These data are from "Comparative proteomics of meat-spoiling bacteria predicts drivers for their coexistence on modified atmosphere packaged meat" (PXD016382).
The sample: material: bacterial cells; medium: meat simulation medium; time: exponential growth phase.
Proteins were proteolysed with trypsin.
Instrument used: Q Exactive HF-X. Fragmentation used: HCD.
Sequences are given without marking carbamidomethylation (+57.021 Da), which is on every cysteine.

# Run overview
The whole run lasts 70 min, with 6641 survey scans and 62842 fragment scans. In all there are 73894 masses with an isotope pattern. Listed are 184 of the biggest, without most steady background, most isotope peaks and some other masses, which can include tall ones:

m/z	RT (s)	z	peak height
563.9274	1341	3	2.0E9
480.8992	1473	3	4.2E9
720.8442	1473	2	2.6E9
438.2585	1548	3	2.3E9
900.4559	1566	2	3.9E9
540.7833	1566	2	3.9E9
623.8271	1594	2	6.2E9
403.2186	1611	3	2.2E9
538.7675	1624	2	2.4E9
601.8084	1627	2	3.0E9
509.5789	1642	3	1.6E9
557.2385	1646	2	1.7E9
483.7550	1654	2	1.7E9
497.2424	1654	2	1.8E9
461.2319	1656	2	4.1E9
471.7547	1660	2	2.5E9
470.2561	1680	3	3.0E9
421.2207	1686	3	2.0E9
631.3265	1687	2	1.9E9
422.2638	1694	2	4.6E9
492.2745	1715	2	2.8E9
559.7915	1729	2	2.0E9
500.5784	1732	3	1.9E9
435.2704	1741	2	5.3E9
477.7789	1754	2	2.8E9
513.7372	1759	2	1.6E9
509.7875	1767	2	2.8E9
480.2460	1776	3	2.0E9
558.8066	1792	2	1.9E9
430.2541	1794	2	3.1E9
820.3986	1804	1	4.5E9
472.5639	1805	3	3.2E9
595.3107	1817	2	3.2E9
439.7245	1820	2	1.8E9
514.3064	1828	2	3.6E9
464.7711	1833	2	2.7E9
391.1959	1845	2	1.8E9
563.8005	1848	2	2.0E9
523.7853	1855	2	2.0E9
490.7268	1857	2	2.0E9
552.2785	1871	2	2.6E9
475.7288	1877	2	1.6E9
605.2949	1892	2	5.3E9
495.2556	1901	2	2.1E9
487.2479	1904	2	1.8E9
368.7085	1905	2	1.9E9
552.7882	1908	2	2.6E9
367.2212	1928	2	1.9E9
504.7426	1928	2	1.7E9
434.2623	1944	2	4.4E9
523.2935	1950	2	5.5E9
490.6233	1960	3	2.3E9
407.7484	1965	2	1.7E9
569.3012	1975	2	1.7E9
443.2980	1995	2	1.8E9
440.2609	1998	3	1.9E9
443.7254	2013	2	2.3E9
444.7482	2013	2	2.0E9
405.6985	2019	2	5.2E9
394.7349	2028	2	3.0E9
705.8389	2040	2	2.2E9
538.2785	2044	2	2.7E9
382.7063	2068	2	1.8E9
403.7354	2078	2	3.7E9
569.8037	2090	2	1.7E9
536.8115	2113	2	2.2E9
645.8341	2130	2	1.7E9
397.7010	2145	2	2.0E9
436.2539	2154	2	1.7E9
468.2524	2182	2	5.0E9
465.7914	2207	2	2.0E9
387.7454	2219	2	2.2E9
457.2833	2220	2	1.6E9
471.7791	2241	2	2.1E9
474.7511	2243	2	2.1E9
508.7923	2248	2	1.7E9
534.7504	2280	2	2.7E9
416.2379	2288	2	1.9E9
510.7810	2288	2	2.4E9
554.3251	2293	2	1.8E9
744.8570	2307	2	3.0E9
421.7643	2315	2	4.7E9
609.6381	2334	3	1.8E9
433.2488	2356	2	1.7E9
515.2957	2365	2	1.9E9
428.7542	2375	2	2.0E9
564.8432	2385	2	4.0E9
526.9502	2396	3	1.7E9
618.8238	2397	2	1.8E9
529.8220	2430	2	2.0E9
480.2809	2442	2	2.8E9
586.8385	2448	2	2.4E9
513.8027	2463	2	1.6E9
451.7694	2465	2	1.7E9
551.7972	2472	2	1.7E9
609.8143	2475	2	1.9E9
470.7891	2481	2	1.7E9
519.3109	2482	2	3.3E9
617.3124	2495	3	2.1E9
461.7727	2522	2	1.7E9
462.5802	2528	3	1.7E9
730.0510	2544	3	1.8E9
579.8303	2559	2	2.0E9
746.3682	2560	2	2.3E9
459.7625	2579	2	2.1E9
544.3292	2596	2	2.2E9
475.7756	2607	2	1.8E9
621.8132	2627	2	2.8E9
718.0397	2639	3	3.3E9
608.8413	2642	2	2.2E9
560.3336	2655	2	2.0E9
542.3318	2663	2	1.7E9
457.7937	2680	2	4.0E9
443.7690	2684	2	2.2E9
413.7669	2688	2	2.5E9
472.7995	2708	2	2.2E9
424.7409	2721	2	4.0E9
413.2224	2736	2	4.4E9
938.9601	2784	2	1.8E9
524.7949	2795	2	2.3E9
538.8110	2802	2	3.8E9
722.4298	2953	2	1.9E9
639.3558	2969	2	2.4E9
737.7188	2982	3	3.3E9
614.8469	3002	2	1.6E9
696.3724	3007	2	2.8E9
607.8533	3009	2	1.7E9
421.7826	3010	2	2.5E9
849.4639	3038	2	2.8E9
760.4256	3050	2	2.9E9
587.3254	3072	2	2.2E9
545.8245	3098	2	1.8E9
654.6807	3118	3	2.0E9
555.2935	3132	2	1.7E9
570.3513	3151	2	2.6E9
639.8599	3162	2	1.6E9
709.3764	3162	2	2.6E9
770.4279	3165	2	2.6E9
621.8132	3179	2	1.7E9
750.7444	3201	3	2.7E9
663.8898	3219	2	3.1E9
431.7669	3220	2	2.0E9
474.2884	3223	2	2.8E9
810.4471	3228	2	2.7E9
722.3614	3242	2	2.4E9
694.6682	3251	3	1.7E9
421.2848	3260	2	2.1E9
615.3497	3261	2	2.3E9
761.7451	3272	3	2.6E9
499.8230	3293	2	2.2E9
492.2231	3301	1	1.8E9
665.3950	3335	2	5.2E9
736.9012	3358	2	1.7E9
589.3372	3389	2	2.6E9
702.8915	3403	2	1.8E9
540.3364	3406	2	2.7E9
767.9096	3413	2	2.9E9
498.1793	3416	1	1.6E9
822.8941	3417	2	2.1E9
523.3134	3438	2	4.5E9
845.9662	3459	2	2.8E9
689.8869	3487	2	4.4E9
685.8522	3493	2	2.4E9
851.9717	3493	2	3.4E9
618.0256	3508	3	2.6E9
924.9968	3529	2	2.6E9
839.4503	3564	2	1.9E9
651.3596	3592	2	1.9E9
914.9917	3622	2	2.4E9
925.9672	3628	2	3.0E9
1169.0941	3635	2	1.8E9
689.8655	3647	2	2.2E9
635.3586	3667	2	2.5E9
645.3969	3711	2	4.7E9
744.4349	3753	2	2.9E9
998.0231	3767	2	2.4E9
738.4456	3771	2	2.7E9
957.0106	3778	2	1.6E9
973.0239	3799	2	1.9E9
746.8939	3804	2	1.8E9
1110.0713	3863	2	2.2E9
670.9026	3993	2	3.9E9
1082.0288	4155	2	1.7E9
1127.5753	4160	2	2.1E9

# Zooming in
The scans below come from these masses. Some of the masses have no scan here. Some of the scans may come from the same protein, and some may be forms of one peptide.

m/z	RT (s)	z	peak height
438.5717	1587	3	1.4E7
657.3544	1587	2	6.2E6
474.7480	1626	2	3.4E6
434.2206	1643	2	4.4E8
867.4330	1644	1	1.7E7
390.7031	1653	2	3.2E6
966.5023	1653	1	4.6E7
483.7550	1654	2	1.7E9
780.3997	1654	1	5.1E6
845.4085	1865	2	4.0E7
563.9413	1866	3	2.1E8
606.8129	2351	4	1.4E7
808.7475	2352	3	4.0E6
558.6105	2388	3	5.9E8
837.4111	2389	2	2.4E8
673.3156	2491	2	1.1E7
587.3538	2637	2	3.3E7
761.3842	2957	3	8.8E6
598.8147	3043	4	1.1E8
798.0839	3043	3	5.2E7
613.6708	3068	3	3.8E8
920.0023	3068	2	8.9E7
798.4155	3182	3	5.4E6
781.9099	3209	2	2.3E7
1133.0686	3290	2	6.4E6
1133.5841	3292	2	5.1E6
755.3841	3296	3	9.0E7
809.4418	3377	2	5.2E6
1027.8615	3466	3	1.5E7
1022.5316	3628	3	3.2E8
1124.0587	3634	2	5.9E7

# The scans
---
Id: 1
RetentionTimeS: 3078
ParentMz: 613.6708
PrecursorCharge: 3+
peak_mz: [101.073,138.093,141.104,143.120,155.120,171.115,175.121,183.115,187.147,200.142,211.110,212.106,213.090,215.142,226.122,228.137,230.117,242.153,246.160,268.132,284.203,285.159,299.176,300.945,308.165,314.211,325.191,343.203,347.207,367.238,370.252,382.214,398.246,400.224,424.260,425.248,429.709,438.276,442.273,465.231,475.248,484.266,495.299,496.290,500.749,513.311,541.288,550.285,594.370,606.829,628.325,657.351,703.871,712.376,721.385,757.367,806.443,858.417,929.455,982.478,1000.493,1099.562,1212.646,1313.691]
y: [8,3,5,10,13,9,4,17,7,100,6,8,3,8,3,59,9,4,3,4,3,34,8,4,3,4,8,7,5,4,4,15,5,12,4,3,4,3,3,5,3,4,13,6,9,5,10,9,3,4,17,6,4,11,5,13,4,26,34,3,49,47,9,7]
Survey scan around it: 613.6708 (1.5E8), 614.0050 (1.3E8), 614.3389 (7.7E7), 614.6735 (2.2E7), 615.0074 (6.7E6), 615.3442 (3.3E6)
Sequences that fit: {"NLGIQTIVAATESGHTAR": "secure"}
Protein: Pyruvate kinase (pyk, A0AAW9JYQ7)
Annotation:
175.121  y1
246.160  y2
347.207  y3
484.266  y4
541.288  y5
628.325  y6
757.367  y7
858.417  y8
429.709  y8++
929.455  y9
465.231  y9++
1000.493  y10
500.749  y10++
1099.562  y11
550.285  y11++
1212.646  y12
606.829  y12++
1313.691  y13
657.351  y13++
721.385  y14++
806.443  y16++
228.137  b2
285.159  b3
398.246  b4
982.478  y10-H2O
712.376  y14-H2O++
211.110  b2-NH3
268.132  b3-NH3
200.142  a2
370.252  a4
143.120  int LG-CO
171.115  int LG
187.147  int TI-CO
212.106  int QT-H2O
215.142  int TI
230.117  int QT
242.153  int IQ
284.203  int LGI
299.176  int GIQ
314.211  int TIV
325.191  int IQT-H2O
343.203  int IQT
400.224  int GIQT
442.273  int QTIV
101.073  immonium Q

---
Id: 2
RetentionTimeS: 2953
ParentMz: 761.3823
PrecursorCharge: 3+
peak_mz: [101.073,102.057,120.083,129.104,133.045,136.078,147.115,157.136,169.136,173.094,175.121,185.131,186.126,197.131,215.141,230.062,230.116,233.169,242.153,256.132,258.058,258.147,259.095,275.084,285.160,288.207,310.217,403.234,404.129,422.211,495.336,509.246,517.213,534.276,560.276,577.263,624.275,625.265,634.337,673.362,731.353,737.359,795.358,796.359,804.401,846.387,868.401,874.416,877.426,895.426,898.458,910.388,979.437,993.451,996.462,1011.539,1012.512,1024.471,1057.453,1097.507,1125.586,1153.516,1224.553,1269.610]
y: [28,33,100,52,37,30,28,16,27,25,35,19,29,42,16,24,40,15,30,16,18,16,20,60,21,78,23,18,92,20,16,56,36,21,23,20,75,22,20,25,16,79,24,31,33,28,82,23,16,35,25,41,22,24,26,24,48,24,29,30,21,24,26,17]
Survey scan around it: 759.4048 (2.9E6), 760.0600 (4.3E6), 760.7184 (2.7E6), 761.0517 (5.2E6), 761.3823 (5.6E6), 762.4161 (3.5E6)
Sequences that fit: {"CNELGKPVITATQMLDSM(ox)QK selected as M+2": "secure"}
Protein: Pyruvate kinase (pyk, A0AAW9JYQ7)
Annotation:
147.115  y1
422.211  y3
509.246  y4
624.275  y5
737.359  y6
868.401  y7
996.462  y8
1097.507  y9
275.084  b2
404.129  b3
517.213  b4
898.458  b8
1011.539  b9
129.104  y1-H2O
258.147  y2-NH3
560.276  y5-CH4SO
673.362  y6-CH4SO
804.401  y7-CH4SO
979.437  y8-NH3
258.058  b2-NH3
133.045  a1
310.217  int PVI
101.073  immonium Q
102.057  immonium E

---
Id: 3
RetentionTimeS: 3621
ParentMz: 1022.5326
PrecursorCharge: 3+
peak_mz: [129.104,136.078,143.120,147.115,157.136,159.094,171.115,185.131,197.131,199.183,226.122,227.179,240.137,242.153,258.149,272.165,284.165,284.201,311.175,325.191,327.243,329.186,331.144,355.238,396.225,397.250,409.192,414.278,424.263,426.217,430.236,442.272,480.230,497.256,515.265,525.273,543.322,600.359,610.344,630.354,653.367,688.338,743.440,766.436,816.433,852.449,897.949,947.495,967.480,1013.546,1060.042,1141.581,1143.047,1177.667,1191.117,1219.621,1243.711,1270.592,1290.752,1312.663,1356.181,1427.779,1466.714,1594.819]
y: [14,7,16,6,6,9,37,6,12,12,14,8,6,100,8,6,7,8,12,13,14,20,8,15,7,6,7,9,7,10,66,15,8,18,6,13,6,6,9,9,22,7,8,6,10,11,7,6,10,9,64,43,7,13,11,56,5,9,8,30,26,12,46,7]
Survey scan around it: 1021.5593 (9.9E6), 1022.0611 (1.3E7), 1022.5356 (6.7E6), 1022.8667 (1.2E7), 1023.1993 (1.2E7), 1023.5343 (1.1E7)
Sequences that fit: {"GLALSWGVYPQVAEKPVSTDDMFNLATR": "secure"}
Protein: Pyruvate kinase (pyk, A0AAW9JYQ7)
Annotation:
852.449  y7
967.480  y8
1270.592  y11
1466.714  y13
1594.819  y14
897.949  y16++
1060.042  y19++
1141.581  y20++
1191.117  y21++
1219.621  y22++
1312.663  y23++
1356.181  y24++
171.115  b2
242.153  b3
355.238  b4
442.272  b5
424.263  b5-H2O
610.344  b6-H2O
766.436  b8-H2O
143.120  a2
327.243  a4
414.278  a5
157.136  int LA-CO
185.131  int LA
197.131  int PV
226.122  int PQ
240.137  int EK-H2O
258.149  int EK
272.165  int ALS
284.165  int PVS
311.175  int AEK-H2O
325.191  int PQV
329.186  int AEK
331.144  int SWG
525.273  int PQVAE
653.367  int PQVAEK
136.078  immonium Y
159.094  immonium W

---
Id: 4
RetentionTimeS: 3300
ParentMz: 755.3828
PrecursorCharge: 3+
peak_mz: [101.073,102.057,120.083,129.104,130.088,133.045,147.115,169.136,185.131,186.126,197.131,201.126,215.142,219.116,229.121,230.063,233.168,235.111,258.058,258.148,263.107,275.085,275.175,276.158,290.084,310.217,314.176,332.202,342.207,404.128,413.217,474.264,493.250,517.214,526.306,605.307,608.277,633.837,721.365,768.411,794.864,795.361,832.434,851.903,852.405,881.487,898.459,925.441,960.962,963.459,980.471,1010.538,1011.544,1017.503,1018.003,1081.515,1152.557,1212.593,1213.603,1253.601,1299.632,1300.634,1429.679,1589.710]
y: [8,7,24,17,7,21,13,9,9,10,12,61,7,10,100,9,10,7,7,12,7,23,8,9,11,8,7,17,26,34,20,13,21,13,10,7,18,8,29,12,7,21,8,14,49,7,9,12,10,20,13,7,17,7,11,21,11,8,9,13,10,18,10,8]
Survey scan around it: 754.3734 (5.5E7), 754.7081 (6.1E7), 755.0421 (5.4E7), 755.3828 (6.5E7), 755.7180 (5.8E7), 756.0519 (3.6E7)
Sequences that fit: {"CNELGKPVITATQMLDSMQK": "secure"}
Protein: Pyruvate kinase (pyk, A0AAW9JYQ7)
Annotation:
147.115  y1
275.175  y2
493.250  y4
608.277  y5
721.365  y6
852.405  y7
980.471  y8
1081.515  y9
1152.557  y10
1253.601  y11
275.085  b2
404.128  b3
517.214  b4
898.459  b8
1011.544  b9
129.104  y1-H2O
130.088  y1-NH3
258.148  y2-NH3
258.058  b2-NH3
633.837  b12-H2O++
133.045  a1
310.217  int PVI
101.073  immonium Q
102.057  immonium E
Probably co-isolated: VELAFLCESSDELNQLHEK [z=3] - b2 229.121, y2 276.158, b3 342.207, y3 413.217, y4 526.306, y6 768.411, y8 1010.538, y11 1299.632

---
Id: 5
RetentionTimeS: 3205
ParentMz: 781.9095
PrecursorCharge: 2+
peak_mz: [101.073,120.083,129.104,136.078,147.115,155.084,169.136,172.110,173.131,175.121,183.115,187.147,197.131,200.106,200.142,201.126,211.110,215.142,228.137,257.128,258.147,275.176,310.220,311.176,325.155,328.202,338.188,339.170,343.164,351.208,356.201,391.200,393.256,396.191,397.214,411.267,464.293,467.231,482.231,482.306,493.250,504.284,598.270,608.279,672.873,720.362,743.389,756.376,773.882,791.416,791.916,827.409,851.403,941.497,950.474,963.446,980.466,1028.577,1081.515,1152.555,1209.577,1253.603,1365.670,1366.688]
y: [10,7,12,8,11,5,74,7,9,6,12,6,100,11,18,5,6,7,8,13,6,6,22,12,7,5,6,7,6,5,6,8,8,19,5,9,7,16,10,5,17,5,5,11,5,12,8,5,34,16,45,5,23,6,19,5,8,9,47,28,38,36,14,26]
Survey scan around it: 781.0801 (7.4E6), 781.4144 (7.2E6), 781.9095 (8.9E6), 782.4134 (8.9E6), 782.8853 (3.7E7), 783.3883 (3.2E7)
Compared with scan 4, this peptide measures about 701.32 Da lighter. Recurring here: scan 4's y1, y2, y4, y5, y8, y9, y10 and y11. Moved by the same mass: scan 4's b8 to 197.131 (b2 here), b9 to 310.220 (b3 here).
Sequences that fit: {"PVITATQMLDSMQK": "secure"}
Protein: Pyruvate kinase (pyk, A0AAW9JYQ7)
Annotation:
147.115  y1
275.176  y2
493.250  y4
608.279  y5
980.466  y8
1081.515  y9
1152.555  y10
1253.603  y11
1366.688  y12
197.131  b2
310.220  b3
411.267  b4
482.306  b5
129.104  y1-H2O
258.147  y2-NH3
963.446  y8-NH3
393.256  b4-H2O
464.293  b5-H2O
169.136  a2
187.147  int IT-CO
215.142  int IT
101.073  immonium Q

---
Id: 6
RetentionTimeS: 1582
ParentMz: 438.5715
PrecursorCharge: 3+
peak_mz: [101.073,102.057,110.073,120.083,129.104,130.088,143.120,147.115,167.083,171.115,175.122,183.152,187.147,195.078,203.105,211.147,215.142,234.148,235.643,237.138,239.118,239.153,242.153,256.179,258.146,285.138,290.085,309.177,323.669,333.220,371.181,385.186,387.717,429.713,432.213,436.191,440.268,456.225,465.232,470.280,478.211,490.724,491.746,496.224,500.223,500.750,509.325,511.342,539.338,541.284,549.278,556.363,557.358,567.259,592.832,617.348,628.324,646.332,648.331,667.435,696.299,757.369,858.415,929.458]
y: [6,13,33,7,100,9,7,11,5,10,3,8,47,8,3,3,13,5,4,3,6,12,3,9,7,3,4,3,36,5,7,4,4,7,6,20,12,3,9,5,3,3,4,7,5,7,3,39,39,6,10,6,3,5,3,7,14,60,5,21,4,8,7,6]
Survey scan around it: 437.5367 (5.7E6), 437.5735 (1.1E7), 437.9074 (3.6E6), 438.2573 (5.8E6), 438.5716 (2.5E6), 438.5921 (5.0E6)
Against scan 1, the neutral mass is about 525.30 Da lighter. Recurring here: that scan's y1, y6, y7, y8, y8++, y9, y9++ and y10++.
Sequences that fit: {"TIVAATESGHTAR": "secure"}
Protein: Pyruvate kinase (pyk, A0AAW9JYQ7)
Annotation:
175.122  y1
628.324  y6
757.369  y7
858.415  y8
429.713  y8++
929.458  y9
465.232  y9++
500.750  y10++
215.142  b2
456.225  y9-H2O++
491.746  y10-H2O++
187.147  a2
242.153  int VAA
102.057  immonium E
110.073  immonium H

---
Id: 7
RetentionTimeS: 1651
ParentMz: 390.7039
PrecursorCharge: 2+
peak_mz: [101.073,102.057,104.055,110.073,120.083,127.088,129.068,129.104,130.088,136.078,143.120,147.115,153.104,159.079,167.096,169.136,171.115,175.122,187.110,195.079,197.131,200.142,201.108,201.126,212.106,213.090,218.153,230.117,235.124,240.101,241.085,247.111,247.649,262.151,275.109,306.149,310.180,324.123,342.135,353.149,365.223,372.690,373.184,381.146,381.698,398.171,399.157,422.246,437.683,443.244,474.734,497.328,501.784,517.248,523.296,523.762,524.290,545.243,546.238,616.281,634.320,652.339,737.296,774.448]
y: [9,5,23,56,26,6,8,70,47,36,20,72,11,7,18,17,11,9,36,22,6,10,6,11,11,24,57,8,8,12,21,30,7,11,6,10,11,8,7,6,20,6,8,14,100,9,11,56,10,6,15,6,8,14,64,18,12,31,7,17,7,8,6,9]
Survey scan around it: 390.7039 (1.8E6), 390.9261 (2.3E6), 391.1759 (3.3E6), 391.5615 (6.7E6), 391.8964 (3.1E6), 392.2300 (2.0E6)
Sequences that fit: {"QETGFAK": "secure"}
Protein: Pyruvate kinase (pyk, A0AAW9JYQ7)
Annotation:
147.115  y1
218.153  y2
365.223  y3
422.246  y4
523.296  y5
262.151  y5++
652.339  y6
129.104  y1-H2O
130.088  y1-NH3
200.142  y2-H2O
201.126  y2-NH3
240.101  b2-H2O
241.085  b2-NH3
342.135  b3-NH3
398.171  b4-H2O
399.157  b4-NH3
545.243  b5-H2O
616.281  b6-H2O
101.073  a1
230.117  a2
381.698  parent-H2O++
159.079  int TG
306.149  int TGF
102.057  immonium E
120.083  immonium F

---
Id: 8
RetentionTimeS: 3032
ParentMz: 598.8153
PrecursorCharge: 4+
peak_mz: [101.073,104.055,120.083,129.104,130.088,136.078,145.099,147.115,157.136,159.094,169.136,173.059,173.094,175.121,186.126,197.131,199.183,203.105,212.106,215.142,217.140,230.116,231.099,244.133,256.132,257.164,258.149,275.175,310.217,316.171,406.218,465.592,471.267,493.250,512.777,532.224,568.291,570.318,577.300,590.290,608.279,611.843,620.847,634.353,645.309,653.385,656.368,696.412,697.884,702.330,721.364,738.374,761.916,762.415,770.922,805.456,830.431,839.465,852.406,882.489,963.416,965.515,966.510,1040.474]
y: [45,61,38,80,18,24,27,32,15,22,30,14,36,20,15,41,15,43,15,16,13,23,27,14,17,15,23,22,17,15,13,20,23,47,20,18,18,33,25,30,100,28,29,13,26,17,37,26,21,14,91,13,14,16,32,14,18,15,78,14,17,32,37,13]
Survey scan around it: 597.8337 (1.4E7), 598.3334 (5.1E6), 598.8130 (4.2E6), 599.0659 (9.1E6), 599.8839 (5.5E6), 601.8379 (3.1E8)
Relative to scan 4, the neutral mass is about 128.11 Da heavier. Shared peaks include scan 4's y1, y2, y4, y5, y6 and y7. Moved by the same mass: that scan's b3 to 532.224 (b4 here), b4 to 645.309 (b5 here).
Sequences that fit: {"KCNELGKPVITATQMLDSMQK": "secure"}
Protein: Pyruvate kinase (pyk, A0AAW9JYQ7)
Annotation:
147.115  y1
275.175  y2
406.218  y3
493.250  y4
608.279  y5
721.364  y6
852.406  y7
532.224  b4
645.309  b5
702.330  b6
830.431  b7
570.318  b10++
620.847  b11++
656.368  b12++
770.922  b14++
129.104  y1-H2O
130.088  y1-NH3
257.164  y2-H2O
258.149  y2-NH3
611.843  b11-H2O++
697.884  b13-H2O++
761.916  b14-H2O++
762.415  b14-NH3++
145.099  int TA-CO
169.136  int PV-CO
173.094  int TA
186.126  int GK
197.131  int PV
212.106  int TQ-H2O
215.142  int IT
230.116  int TQ
310.217  int PVI
101.073  immonium Q
104.055  immonium M

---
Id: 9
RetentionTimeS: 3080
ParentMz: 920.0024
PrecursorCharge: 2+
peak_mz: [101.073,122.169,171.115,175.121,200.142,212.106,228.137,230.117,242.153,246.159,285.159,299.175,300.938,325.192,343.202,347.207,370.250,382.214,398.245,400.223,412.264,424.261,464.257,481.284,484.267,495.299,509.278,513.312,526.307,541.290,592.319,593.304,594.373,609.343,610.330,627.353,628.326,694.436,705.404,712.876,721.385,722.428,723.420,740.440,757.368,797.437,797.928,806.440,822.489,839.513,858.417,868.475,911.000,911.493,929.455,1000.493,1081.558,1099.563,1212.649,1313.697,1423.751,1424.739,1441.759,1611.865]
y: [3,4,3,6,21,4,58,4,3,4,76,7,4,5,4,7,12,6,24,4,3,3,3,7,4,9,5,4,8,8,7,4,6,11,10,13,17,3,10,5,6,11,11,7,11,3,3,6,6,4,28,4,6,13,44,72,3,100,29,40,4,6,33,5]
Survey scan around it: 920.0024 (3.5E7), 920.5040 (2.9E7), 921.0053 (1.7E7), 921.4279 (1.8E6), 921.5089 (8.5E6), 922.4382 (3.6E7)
The same neutral mass as scan 1, in a different charge state and at about the same time. Recurring here: that scan's y8, y9, y10, y11, y12, y13, y14++ and y16++.
Sequences that fit: {"NLGIQTIVAATESGHTAR": "secure"}
Protein: Pyruvate kinase (pyk, A0AAW9JYQ7)
Annotation:
175.121  y1
246.159  y2
347.207  y3
484.267  y4
541.290  y5
628.326  y6
757.368  y7
858.417  y8
929.455  y9
1000.493  y10
1099.563  y11
1212.649  y12
1313.697  y13
1441.759  y14
721.385  y14++
1611.865  y16
806.440  y16++
228.137  b2
285.159  b3
398.245  b4
526.307  b5
627.353  b6
740.440  b7
839.513  b8
1081.558  y11-H2O
1423.751  y14-H2O
1424.739  y14-NH3
712.876  y14-NH3++
797.928  y16-NH3++
509.278  b5-NH3
609.343  b6-H2O
610.330  b6-NH3
722.428  b7-H2O
822.489  b8-NH3
200.142  a2
370.250  a4
911.000  parent-H2O++
911.493  parent-NH3++
171.115  int LG
212.106  int QT-H2O
230.117  int QT
242.153  int IQ
299.175  int GIQ
325.192  int IQT-H2O
343.202  int IQT
400.223  int GIQT
412.264  int LGIQ
101.073  immonium Q

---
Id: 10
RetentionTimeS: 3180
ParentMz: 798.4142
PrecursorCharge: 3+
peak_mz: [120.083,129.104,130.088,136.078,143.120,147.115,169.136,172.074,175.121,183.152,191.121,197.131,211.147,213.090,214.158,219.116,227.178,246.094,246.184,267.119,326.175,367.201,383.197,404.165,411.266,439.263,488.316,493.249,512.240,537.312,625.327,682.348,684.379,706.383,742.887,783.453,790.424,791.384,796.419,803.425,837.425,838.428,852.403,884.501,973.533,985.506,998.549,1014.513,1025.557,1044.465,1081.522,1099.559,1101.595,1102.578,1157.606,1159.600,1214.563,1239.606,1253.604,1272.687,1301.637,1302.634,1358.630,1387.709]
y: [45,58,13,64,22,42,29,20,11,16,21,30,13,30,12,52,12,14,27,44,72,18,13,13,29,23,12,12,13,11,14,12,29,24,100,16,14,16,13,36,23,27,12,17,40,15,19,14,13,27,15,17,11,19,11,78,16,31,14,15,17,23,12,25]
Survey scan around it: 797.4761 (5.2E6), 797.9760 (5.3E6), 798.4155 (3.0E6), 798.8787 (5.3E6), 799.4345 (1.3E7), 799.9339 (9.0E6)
Against scan 8, the neutral mass is about 0.99 Da heavier. The peaks in common include that scan's y1, y4 and y7.
Sequences that fit: {"KCN(deam)ELGKPVITATQMLDSMQK": "uncertain", "KCNELGKPVITATQMLDSMQK selected as M+1": "outside chance"}
A deamidated peptide is hard to tell from a heavier isotope of the unmodified one.
Protein: Pyruvate kinase (pyk, A0AAW9JYQ7), if the peptide is right
Annotation (best match):
147.115  y1
493.249  y4
852.403  y7
1081.522  y9
1253.604  y11
404.165  b3
129.104  y1-H2O
130.088  y1-NH3
985.506  b18-H2O++

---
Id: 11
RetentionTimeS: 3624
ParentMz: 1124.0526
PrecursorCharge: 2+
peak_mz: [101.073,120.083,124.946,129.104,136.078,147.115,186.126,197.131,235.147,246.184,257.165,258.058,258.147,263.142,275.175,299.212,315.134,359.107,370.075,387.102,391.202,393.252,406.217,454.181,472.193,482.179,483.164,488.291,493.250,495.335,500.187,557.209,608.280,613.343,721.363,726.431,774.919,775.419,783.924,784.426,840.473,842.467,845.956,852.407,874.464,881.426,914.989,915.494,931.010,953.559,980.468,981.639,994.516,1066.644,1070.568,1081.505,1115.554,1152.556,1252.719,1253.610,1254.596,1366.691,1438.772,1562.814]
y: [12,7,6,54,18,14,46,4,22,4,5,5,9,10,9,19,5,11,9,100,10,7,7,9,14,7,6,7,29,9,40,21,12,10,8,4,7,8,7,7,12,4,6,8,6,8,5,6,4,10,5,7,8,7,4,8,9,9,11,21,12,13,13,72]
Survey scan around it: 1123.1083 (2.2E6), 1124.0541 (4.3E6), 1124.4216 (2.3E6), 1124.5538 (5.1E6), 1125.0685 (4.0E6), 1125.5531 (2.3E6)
Relative to scan 4, the neutral mass is about 17.04 Da lighter. Shared peaks include that scan's y2, y4, y5, y6, y7, y8, y10 and y11. Shifted by that mass: that scan's b3 to 387.102, b4 to 500.187, b8 to 881.426, b9 to 994.516.
Sequences that fit: {"CN(-nh3)ELGKPVITATQMLDSMQK": "favoured"}
Protein: Pyruvate kinase (pyk, A0AAW9JYQ7), if the peptide is right
Annotation:
147.115  y1
275.175  y2
406.217  y3
493.250  y4
608.280  y5
721.363  y6
852.407  y7
980.468  y8
1152.556  y10
1253.610  y11
1366.691  y12
1562.814  y14
845.956  y15++
874.464  y16++
931.010  y17++
258.058  b2
387.102  b3
500.187  b4
557.209  b5
881.426  b8
994.516  b9
129.104  y1-H2O
257.165  y2-H2O
258.147  y2-NH3
370.075  b3-NH3
482.179  b4-H2O
483.164  b4-NH3
359.107  a3
472.193  a4
1115.554  parent-NH3++
186.126  int GK
197.131  int PV
299.212  int LGK
101.073  immonium Q

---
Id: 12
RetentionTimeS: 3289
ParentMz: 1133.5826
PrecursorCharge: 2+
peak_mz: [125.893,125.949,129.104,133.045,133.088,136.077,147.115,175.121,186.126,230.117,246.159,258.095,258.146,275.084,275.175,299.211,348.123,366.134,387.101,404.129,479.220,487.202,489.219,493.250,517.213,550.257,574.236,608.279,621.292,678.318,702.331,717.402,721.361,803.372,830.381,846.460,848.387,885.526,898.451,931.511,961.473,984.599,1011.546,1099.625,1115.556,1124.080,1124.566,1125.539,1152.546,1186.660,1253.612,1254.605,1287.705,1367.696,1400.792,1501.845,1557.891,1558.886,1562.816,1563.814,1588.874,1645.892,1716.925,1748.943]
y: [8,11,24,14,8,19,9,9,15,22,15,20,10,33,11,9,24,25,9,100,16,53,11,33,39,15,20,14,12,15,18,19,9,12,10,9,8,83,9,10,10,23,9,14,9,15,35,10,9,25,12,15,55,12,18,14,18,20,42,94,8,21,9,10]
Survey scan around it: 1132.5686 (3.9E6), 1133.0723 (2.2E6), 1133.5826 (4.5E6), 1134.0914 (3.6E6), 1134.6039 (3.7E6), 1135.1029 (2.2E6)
Sequences that fit: {"CNELGKPVITATQMLDSMQK selected as M+2": "secure"}
Protein: Pyruvate kinase (pyk, A0AAW9JYQ7)
Annotation:
147.115  y1
275.175  y2
493.250  y4
608.279  y5
721.361  y6
1152.546  y10
1253.612  y11
1562.816  y14
275.084  b2
404.129  b3
517.213  b4
574.236  b5
702.331  b6
898.451  b8
1011.546  b9
129.104  y1-H2O
258.146  y2-NH3
387.101  b3-NH3
133.045  a1
489.219  a4
299.211  int LGK
1254.605  y11 M+1
1563.814  y14 M+1

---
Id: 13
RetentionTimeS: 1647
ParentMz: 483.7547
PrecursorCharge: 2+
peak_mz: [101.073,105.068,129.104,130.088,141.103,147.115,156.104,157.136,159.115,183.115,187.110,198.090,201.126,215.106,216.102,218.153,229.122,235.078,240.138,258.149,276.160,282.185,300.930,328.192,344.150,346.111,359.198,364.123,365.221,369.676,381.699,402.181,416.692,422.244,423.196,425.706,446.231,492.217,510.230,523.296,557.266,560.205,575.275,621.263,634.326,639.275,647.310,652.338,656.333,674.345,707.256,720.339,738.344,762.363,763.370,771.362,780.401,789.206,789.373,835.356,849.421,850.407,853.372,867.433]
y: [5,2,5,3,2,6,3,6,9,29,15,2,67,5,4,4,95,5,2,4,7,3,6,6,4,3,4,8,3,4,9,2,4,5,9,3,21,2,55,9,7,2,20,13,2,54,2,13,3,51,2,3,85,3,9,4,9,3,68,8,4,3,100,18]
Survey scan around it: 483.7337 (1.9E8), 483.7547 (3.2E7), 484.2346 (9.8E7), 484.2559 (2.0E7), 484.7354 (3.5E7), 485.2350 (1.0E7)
Relative to scan 7, the neutral mass is about 186.10 Da heavier. The two peak together, so the shorter may have broken off the longer in the ion source. Shared peaks include that scan's y1, y2, y3, y4, y5 and y6.
Sequences that fit: {"VSQETGFAK": "secure"}
Protein: Pyruvate kinase (pyk, A0AAW9JYQ7)
Annotation:
147.115  y1
218.153  y2
365.221  y3
422.244  y4
523.296  y5
652.338  y6
780.401  y7
867.433  y8
187.110  b2
129.104  y1-H2O
130.088  y1-NH3
201.126  y2-NH3
634.326  y6-H2O
763.370  y7-NH3
381.699  y7-H2O++
849.421  y8-H2O
850.407  y8-NH3
425.706  y8-NH3++
159.115  a2
101.073  immonium Q
Probably co-isolated: IDVESM(ox)EK [z=2] - b2 229.122, y2 276.160, b3 328.192, y3 423.196, y4 510.230, y5 639.275, y6 738.344, y7 853.372

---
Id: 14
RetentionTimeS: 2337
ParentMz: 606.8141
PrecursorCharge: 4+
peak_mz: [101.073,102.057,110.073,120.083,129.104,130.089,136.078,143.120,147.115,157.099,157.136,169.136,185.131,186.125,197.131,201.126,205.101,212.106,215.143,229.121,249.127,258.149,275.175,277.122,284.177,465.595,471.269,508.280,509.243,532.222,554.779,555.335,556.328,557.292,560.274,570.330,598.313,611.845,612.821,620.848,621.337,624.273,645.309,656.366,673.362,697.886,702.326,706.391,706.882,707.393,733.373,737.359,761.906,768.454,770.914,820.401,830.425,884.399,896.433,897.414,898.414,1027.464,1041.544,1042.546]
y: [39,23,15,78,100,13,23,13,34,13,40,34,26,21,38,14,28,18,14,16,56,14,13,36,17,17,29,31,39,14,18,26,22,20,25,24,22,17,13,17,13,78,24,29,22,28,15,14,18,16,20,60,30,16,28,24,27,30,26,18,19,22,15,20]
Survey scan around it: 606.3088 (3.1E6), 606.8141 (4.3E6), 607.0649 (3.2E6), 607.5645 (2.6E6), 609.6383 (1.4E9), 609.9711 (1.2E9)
Against scan 8, this peptide measures about 32.00 Da heavier. Shared peaks include that scan's b6, b7, b10++, b11++, b12++, b14++, y1 and y2. Shifted by that mass: that scan's y7 to 884.399.
Sequences that fit: {"KCNELGKPVITATQM(ox)LDSM(ox)QK": "secure"}
Protein: Pyruvate kinase (pyk, A0AAW9JYQ7)
Annotation:
147.115  y1
275.175  y2
509.243  y4
624.273  y5
737.359  y6
884.399  y7
532.222  b4
645.309  b5
702.326  b6
830.425  b7
570.330  b10++
620.848  b11++
656.366  b12++
706.882  b13++
770.914  b14++
129.104  y1-H2O
130.089  y1-NH3
258.149  y2-NH3
560.274  y5-CH4SO
673.362  y6-CH4SO
820.401  y7-CH4SO
611.845  b11-H2O++
697.886  b13-H2O++
761.906  b14-H2O++
101.073  immonium Q
102.057  immonium E

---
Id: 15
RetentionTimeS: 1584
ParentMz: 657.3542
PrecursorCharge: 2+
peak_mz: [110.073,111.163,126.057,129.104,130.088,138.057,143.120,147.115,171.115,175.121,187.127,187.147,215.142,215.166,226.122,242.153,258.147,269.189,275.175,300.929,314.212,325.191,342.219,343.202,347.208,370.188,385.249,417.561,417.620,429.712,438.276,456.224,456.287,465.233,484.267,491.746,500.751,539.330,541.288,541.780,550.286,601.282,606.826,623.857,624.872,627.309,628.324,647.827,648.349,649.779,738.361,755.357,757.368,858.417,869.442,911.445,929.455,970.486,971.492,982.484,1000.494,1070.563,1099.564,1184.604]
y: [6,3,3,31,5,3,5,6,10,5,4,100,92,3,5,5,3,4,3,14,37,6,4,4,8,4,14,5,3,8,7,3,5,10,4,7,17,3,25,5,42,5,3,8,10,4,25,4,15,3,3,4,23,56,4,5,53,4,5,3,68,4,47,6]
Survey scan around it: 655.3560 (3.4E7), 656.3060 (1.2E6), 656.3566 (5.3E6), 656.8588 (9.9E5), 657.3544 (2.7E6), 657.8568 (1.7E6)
Same neutral mass as scan 6, at another charge and at about the same time. The peaks in common include scan 6's y1, y6, y7, y8, y8++, y9, y9++ and y10++.
Sequences that fit: {"TIVAATESGHTAR": "secure"}
Protein: Pyruvate kinase (pyk, A0AAW9JYQ7)
Annotation:
175.121  y1
347.208  y3
484.267  y4
541.288  y5
628.324  y6
757.368  y7
858.417  y8
429.712  y8++
929.455  y9
465.233  y9++
1000.494  y10
500.751  y10++
1099.564  y11
550.286  y11++
606.826  y12++
215.142  b2
314.212  b3
385.249  b4
456.287  b5
911.445  y9-H2O
456.224  y9-H2O++
982.484  y10-H2O
491.746  y10-H2O++
438.276  b5-H2O
539.330  b6-H2O
187.147  a2
648.349  parent-H2O++
143.120  int VA-CO
171.115  int VA
242.153  int VAA
343.202  int VAAT
110.073  immonium H

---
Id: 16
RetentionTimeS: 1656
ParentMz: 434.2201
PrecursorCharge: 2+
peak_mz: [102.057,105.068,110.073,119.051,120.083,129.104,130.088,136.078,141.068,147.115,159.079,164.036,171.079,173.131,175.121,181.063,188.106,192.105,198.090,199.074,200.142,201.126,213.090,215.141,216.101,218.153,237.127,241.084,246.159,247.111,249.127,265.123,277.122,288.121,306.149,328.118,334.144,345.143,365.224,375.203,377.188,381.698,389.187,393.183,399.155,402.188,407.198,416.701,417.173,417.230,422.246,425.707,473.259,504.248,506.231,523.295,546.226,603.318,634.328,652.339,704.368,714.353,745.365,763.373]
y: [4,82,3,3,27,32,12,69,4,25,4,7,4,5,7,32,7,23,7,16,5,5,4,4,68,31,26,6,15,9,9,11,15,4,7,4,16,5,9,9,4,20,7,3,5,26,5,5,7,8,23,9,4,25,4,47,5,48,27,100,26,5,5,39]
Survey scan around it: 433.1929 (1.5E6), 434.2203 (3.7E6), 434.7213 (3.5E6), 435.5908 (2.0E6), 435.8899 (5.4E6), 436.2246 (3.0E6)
Compared with scan 7, this peptide measures about 87.03 Da heavier. The peaks in common include that scan's y1, y2, y3, y4, y5 and y6.
Sequences that fit: {"SQETGFAK": "secure"}
Protein: Pyruvate kinase (pyk, A0AAW9JYQ7)
Annotation:
147.115  y1
218.153  y2
365.224  y3
422.246  y4
523.295  y5
652.339  y6
216.101  b2
345.143  b3
129.104  y1-H2O
130.088  y1-NH3
200.142  y2-H2O
201.126  y2-NH3
634.328  y6-H2O
763.373  y7-NH3
381.698  y7-H2O++
198.090  b2-H2O
199.074  b2-NH3
328.118  b3-NH3
188.106  a2
425.707  parent-NH3++
141.068  int TG-H2O
159.079  int TG
288.121  int ETG
306.149  int TGF
377.188  int TGFA
102.057  immonium E
120.083  immonium F

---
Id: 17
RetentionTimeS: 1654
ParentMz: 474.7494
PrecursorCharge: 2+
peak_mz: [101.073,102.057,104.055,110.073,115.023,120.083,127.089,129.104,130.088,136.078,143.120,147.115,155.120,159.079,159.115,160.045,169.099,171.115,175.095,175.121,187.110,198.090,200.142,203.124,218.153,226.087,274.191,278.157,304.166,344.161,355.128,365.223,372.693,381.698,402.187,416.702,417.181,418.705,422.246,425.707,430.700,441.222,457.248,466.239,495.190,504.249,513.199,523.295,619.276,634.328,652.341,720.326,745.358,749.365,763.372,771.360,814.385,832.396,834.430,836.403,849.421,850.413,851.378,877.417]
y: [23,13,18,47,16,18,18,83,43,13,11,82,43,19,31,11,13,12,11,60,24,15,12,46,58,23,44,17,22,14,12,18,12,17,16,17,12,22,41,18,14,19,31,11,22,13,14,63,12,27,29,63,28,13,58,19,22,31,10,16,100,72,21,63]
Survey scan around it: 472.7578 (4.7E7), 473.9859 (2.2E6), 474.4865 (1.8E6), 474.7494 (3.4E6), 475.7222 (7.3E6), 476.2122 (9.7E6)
Sequences that fit: {"VSQE(-h2o)TGFAK": "uncertain", "VS(-h2o)QETGFAK": "uncertain"}
These differ only in where the modification sits.
Protein: Pyruvate kinase (pyk, A0AAW9JYQ7)
Annotation (best match):
147.115  y1
218.153  y2
365.223  y3
422.246  y4
523.295  y5
634.328  y6
381.698  y7++
849.421  y8
187.110  b2
129.104  y1-H2O
130.088  y1-NH3
200.142  y2-H2O
745.358  y7-NH3
372.693  y7-H2O++
832.396  y8-NH3
416.702  y8-NH3++
169.099  b2-H2O
159.115  a2
466.239  parent-NH3++
417.181  int E(-h2o)TGF
101.073  immonium Q
120.083  immonium F

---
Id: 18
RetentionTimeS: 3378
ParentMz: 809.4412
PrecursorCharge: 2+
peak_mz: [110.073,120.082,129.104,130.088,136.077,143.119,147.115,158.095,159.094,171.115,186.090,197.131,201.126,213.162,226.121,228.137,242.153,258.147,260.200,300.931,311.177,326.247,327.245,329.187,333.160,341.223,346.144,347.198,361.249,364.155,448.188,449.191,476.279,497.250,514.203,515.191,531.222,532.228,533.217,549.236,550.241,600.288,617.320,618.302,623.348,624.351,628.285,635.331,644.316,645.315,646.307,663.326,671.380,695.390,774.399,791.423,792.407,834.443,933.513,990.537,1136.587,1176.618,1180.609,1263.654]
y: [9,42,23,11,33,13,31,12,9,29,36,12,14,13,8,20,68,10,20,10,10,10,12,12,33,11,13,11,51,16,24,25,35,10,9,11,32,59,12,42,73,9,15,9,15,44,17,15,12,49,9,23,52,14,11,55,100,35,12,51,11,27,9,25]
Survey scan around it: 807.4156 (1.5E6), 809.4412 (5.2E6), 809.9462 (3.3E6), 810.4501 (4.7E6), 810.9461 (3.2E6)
Compared with scan 3, the neutral mass is about 1447.71 Da lighter. The peaks in common include that scan's b2 and b3. Moved by the same mass: that scan's y14 to 147.115 (y1 here).
Sequences that fit: {"GLALSWGVYPQVAEK": "secure"}
Protein: Pyruvate kinase (pyk, A0AAW9JYQ7)
Annotation:
147.115  y1
347.198  y3
671.380  y6
834.443  y7
933.513  y8
990.537  y9
1176.618  y10
1263.654  y11
171.115  b2
242.153  b3
129.104  y1-H2O
130.088  y1-NH3
258.147  y2-H2O
329.187  y3-H2O
143.119  a2
136.077  immonium Y
159.094  immonium W

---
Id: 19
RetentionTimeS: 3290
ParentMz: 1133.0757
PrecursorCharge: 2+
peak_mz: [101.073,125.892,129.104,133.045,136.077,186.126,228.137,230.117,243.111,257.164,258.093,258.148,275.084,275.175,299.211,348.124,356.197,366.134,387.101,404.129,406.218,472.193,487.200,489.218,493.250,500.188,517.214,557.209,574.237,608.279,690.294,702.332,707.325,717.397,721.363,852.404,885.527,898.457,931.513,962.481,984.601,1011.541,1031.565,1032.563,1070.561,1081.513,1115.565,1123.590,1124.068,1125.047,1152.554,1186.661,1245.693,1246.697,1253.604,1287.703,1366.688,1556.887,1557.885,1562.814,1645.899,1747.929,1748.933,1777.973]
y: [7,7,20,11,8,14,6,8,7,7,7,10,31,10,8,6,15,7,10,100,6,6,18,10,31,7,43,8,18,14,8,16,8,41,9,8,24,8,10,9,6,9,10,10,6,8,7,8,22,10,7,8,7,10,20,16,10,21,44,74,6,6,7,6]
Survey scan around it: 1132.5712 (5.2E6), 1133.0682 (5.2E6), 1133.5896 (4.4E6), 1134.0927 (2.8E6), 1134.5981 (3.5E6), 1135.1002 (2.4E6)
Sequences that fit: {"CNELGKPVITATQMLDSMQK selected as M+1": "secure"}
Protein: Pyruvate kinase (pyk, A0AAW9JYQ7)
Annotation:
275.175  y2
406.218  y3
493.250  y4
608.279  y5
721.363  y6
852.404  y7
1081.513  y9
1152.554  y10
1253.604  y11
1366.688  y12
1562.814  y14
1747.929  y16
275.084  b2
404.129  b3
517.214  b4
574.237  b5
702.332  b6
898.457  b8
1011.541  b9
129.104  y1-H2O
257.164  y2-H2O
258.148  y2-NH3
387.101  b3-NH3
500.188  b4-NH3
557.209  b5-NH3
133.045  a1
489.218  a4
1124.068  parent-NH3++
186.126  int GK
230.117  int TQ
299.211  int LGK
101.073  immonium Q
1748.933  y16 M+1

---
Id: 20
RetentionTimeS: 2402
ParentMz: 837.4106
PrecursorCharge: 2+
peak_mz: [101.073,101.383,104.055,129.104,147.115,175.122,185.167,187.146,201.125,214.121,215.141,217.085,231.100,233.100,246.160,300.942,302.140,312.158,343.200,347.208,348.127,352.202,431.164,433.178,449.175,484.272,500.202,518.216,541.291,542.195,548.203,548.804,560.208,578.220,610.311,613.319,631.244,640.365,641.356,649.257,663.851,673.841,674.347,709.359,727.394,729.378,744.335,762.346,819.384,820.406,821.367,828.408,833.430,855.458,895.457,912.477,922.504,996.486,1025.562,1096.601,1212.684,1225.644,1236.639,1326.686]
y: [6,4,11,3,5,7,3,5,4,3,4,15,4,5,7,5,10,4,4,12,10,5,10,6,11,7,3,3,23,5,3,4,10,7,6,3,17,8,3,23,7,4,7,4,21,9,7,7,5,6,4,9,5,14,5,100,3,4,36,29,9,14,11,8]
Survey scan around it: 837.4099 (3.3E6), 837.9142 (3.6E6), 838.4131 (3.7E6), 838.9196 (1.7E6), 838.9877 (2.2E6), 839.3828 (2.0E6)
Sequences that fit: {"TDMTEAIGQSVGHTAR": "secure"}
Protein: Pyruvate kinase (pyk, A0AAW9JYQ7)
Annotation:
175.122  y1
246.160  y2
347.208  y3
484.272  y4
541.291  y5
640.365  y6
727.394  y7
855.458  y8
912.477  y9
1025.562  y10
1096.601  y11
548.804  y11++
1225.644  y12
1326.686  y13
663.851  y13++
729.378  y14++
217.085  b2
348.127  b3
449.175  b4
578.220  b5
649.257  b6
762.346  b7
895.457  y9-NH3
431.164  b4-H2O
560.208  b5-H2O
631.244  b6-H2O
744.335  b7-H2O
828.408  parent-H2O++
231.100  int TE
233.100  int MT
302.140  int TEA
433.178  int MTEA
101.073  immonium Q
104.055  immonium M

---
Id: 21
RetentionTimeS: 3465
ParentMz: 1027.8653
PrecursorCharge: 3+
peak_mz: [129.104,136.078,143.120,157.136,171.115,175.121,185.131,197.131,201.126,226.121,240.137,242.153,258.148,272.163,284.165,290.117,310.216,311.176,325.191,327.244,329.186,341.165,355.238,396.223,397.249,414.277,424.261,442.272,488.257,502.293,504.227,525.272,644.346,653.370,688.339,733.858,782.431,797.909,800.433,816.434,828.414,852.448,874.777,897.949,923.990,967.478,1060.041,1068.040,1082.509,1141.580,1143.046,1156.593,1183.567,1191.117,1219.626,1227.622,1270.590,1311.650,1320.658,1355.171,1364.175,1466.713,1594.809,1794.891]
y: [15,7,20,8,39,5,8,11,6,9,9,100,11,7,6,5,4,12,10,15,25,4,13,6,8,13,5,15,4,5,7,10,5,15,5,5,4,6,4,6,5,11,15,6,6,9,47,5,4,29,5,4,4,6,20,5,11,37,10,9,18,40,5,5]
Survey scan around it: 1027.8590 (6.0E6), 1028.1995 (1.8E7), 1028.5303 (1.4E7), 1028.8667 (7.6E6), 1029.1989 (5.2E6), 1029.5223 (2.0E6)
Compared with scan 3, this peptide measures about 16.00 Da heavier. The peaks in common include scan 3's y11, y13, y14, y16++, y19++, y20++, y21++ and y22++. Moved by the same mass, divided by the ion's charge: scan 3's y23++ to 1320.658, y24++ to 1364.175.
Sequences that fit: {"GLALSW(ox)GVYPQVAEKPVSTDDMFNLATR": "secure"}
Protein: Pyruvate kinase (pyk, A0AAW9JYQ7)
Annotation:
175.121  y1
852.448  y7
967.478  y8
1082.509  y9
1270.590  y11
1466.713  y13
733.858  y13++
1594.809  y14
797.909  y14++
1794.891  y16
897.949  y16++
1060.041  y19++
1141.580  y20++
1191.117  y21++
1219.626  y22++
1320.658  y23++
1364.175  y24++
171.115  b2
242.153  b3
355.238  b4
442.272  b5
644.346  b6
800.433  b8
1311.650  b24++
1355.171  y24-H2O++
424.261  b5-H2O
782.431  b8-H2O
143.120  a2
327.244  a4
414.277  a5
157.136  int LA-CO
185.131  int LA
197.131  int PV
201.126  int LS
226.121  int PQ
240.137  int EK-H2O
258.148  int EK
272.163  int ALS
284.165  int PVS
290.117  int SW(ox)
311.176  int AEK-H2O
325.191  int PQV
329.186  int AEK
488.257  int VYPQ
525.272  int PQVAE
653.370  int PQVAEK
136.078  immonium Y

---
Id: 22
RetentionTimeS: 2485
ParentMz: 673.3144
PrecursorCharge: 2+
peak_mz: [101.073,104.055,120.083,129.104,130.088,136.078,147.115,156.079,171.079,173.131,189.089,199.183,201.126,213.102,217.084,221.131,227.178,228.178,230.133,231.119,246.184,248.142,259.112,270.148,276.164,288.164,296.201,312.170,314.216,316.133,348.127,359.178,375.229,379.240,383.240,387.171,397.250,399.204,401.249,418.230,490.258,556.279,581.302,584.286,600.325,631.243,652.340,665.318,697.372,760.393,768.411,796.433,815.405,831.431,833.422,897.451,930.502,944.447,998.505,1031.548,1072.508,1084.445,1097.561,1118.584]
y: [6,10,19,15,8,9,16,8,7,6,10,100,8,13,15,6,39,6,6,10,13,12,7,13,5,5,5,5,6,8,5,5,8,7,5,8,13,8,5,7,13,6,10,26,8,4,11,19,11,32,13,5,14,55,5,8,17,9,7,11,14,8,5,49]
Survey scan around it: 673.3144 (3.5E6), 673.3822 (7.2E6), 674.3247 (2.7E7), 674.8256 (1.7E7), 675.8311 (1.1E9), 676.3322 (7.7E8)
Relative to scan 20, the neutral mass is about 328.19 Da lighter. Recurring here: that scan's b2 and b3. Moved by the same mass: that scan's y4 to 156.079 (y1 here), y5 to 213.102 (y2 here), y6 to 312.170 (y3 here), y7 to 399.204 (y4 here), y9 to 584.286 (y6 here).
Sequences that fit: {"TDMTEAIGQSVGH": "secure"}
Protein: Pyruvate kinase (pyk, A0AAW9JYQ7)
Annotation:
156.079  y1
213.102  y2
312.170  y3
399.204  y4
584.286  y6
697.372  y7
768.411  y8
897.451  y9
998.505  y10
217.084  b2
348.127  b3
631.243  b6-H2O
189.089  a2
101.073  immonium Q
104.055  immonium M

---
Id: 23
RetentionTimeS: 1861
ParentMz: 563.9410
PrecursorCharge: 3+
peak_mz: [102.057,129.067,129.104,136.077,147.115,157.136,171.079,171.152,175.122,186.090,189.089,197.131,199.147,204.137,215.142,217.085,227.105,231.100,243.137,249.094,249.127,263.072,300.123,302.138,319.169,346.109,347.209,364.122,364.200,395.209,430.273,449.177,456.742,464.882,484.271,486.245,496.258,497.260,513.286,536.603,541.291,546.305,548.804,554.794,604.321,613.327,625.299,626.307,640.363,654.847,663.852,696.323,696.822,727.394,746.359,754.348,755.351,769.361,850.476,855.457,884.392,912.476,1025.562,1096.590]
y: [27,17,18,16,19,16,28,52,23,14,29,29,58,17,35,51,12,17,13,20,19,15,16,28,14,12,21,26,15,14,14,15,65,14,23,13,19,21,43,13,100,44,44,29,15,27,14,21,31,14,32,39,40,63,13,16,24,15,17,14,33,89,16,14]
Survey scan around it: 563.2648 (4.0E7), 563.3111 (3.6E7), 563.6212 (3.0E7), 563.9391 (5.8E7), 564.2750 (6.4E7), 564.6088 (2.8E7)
Against scan 20, this peptide measures about 15.99 Da heavier. The peaks in common include scan 20's y5, y6, y7, y8, y9, y10, y11++ and y13++. Shifted by that mass: that scan's b3 to 364.122.
Sequences that fit: {"TDM(ox)TEAIGQSVGHTAR": "secure"}
Protein: Pyruvate kinase (pyk, A0AAW9JYQ7)
Annotation:
175.122  y1
347.209  y3
484.271  y4
541.291  y5
640.363  y6
727.394  y7
364.200  y7++
855.457  y8
912.476  y9
456.742  y9++
1025.562  y10
513.286  y10++
548.804  y11++
613.327  y12++
663.852  y13++
217.085  b2
364.122  b3
604.321  y12-H2O++
654.847  y13-H2O++
300.123  b3-CH4SO
346.109  b3-H2O
189.089  a2
186.090  int GQ
231.100  int TE
249.094  int M(ox)T
263.072  int DM(ox)
302.138  int TEA
449.177  int M(ox)TEA
102.057  immonium E
Probably co-isolated: ELEEETGYR [z=2] - b2 243.137, y3 395.209, y4 496.258, y5 625.299, y6 754.348

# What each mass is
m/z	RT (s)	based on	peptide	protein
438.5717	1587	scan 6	TIVAATESGHTAR	pyk
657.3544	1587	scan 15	TIVAATESGHTAR	pyk
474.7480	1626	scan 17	VSQE(-h2o)TGFAK (site uncertain)	pyk
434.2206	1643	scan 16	SQETGFAK	pyk
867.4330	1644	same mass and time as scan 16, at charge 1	SQETGFAK	pyk
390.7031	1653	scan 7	QETGFAK	pyk
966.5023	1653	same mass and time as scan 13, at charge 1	VSQETGFAK	pyk
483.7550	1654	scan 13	VSQETGFAK	pyk
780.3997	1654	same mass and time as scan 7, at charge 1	QETGFAK	pyk
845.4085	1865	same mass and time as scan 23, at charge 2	TDM(ox)TEAIGQSVGHTAR	pyk
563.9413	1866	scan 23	TDM(ox)TEAIGQSVGHTAR	pyk
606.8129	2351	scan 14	KCNELGKPVITATQM(ox)LDSM(ox)QK	pyk
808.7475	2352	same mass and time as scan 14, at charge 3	KCNELGKPVITATQM(ox)LDSM(ox)QK	pyk
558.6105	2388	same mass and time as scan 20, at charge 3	TDMTEAIGQSVGHTAR	pyk
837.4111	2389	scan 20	TDMTEAIGQSVGHTAR	pyk
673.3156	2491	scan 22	TDMTEAIGQSVGH	pyk
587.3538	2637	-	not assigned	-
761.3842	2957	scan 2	CNELGKPVITATQMLDSM(ox)QK selected as M+2	pyk
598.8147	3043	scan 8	KCNELGKPVITATQMLDSMQK	pyk
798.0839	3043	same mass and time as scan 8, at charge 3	KCNELGKPVITATQMLDSMQK	pyk
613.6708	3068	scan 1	NLGIQTIVAATESGHTAR	pyk
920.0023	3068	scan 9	NLGIQTIVAATESGHTAR	pyk
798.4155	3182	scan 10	KCN(deam)ELGKPVITATQMLDSMQK (uncertain)	pyk, if the peptide is right
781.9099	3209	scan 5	PVITATQMLDSMQK	pyk
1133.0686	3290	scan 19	CNELGKPVITATQMLDSMQK selected as M+1	pyk
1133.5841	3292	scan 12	CNELGKPVITATQMLDSMQK selected as M+2	pyk
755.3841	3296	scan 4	CNELGKPVITATQMLDSMQK	pyk
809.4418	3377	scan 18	GLALSWGVYPQVAEK	pyk
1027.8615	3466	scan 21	GLALSW(ox)GVYPQVAEKPVSTDDMFNLATR	pyk
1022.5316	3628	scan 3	GLALSWGVYPQVAEKPVSTDDMFNLATR	pyk
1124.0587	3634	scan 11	CN(-nh3)ELGKPVITATQMLDSMQK (uncertain)	pyk, if the peptide is right

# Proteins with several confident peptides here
- Scans 1, 2, 3, 4, 5, 6, 7, 8, 9, 12, 13, 14, 15, 16, 17, 18, 19, 20, 21, 22 and 23: 12 peptides of Pyruvate kinase (pyk, A0AAW9JYQ7). These scans cover residues 266-286, 353-386 and 409-445 of its 585 residues. Scans 10 and 11 may belong here too.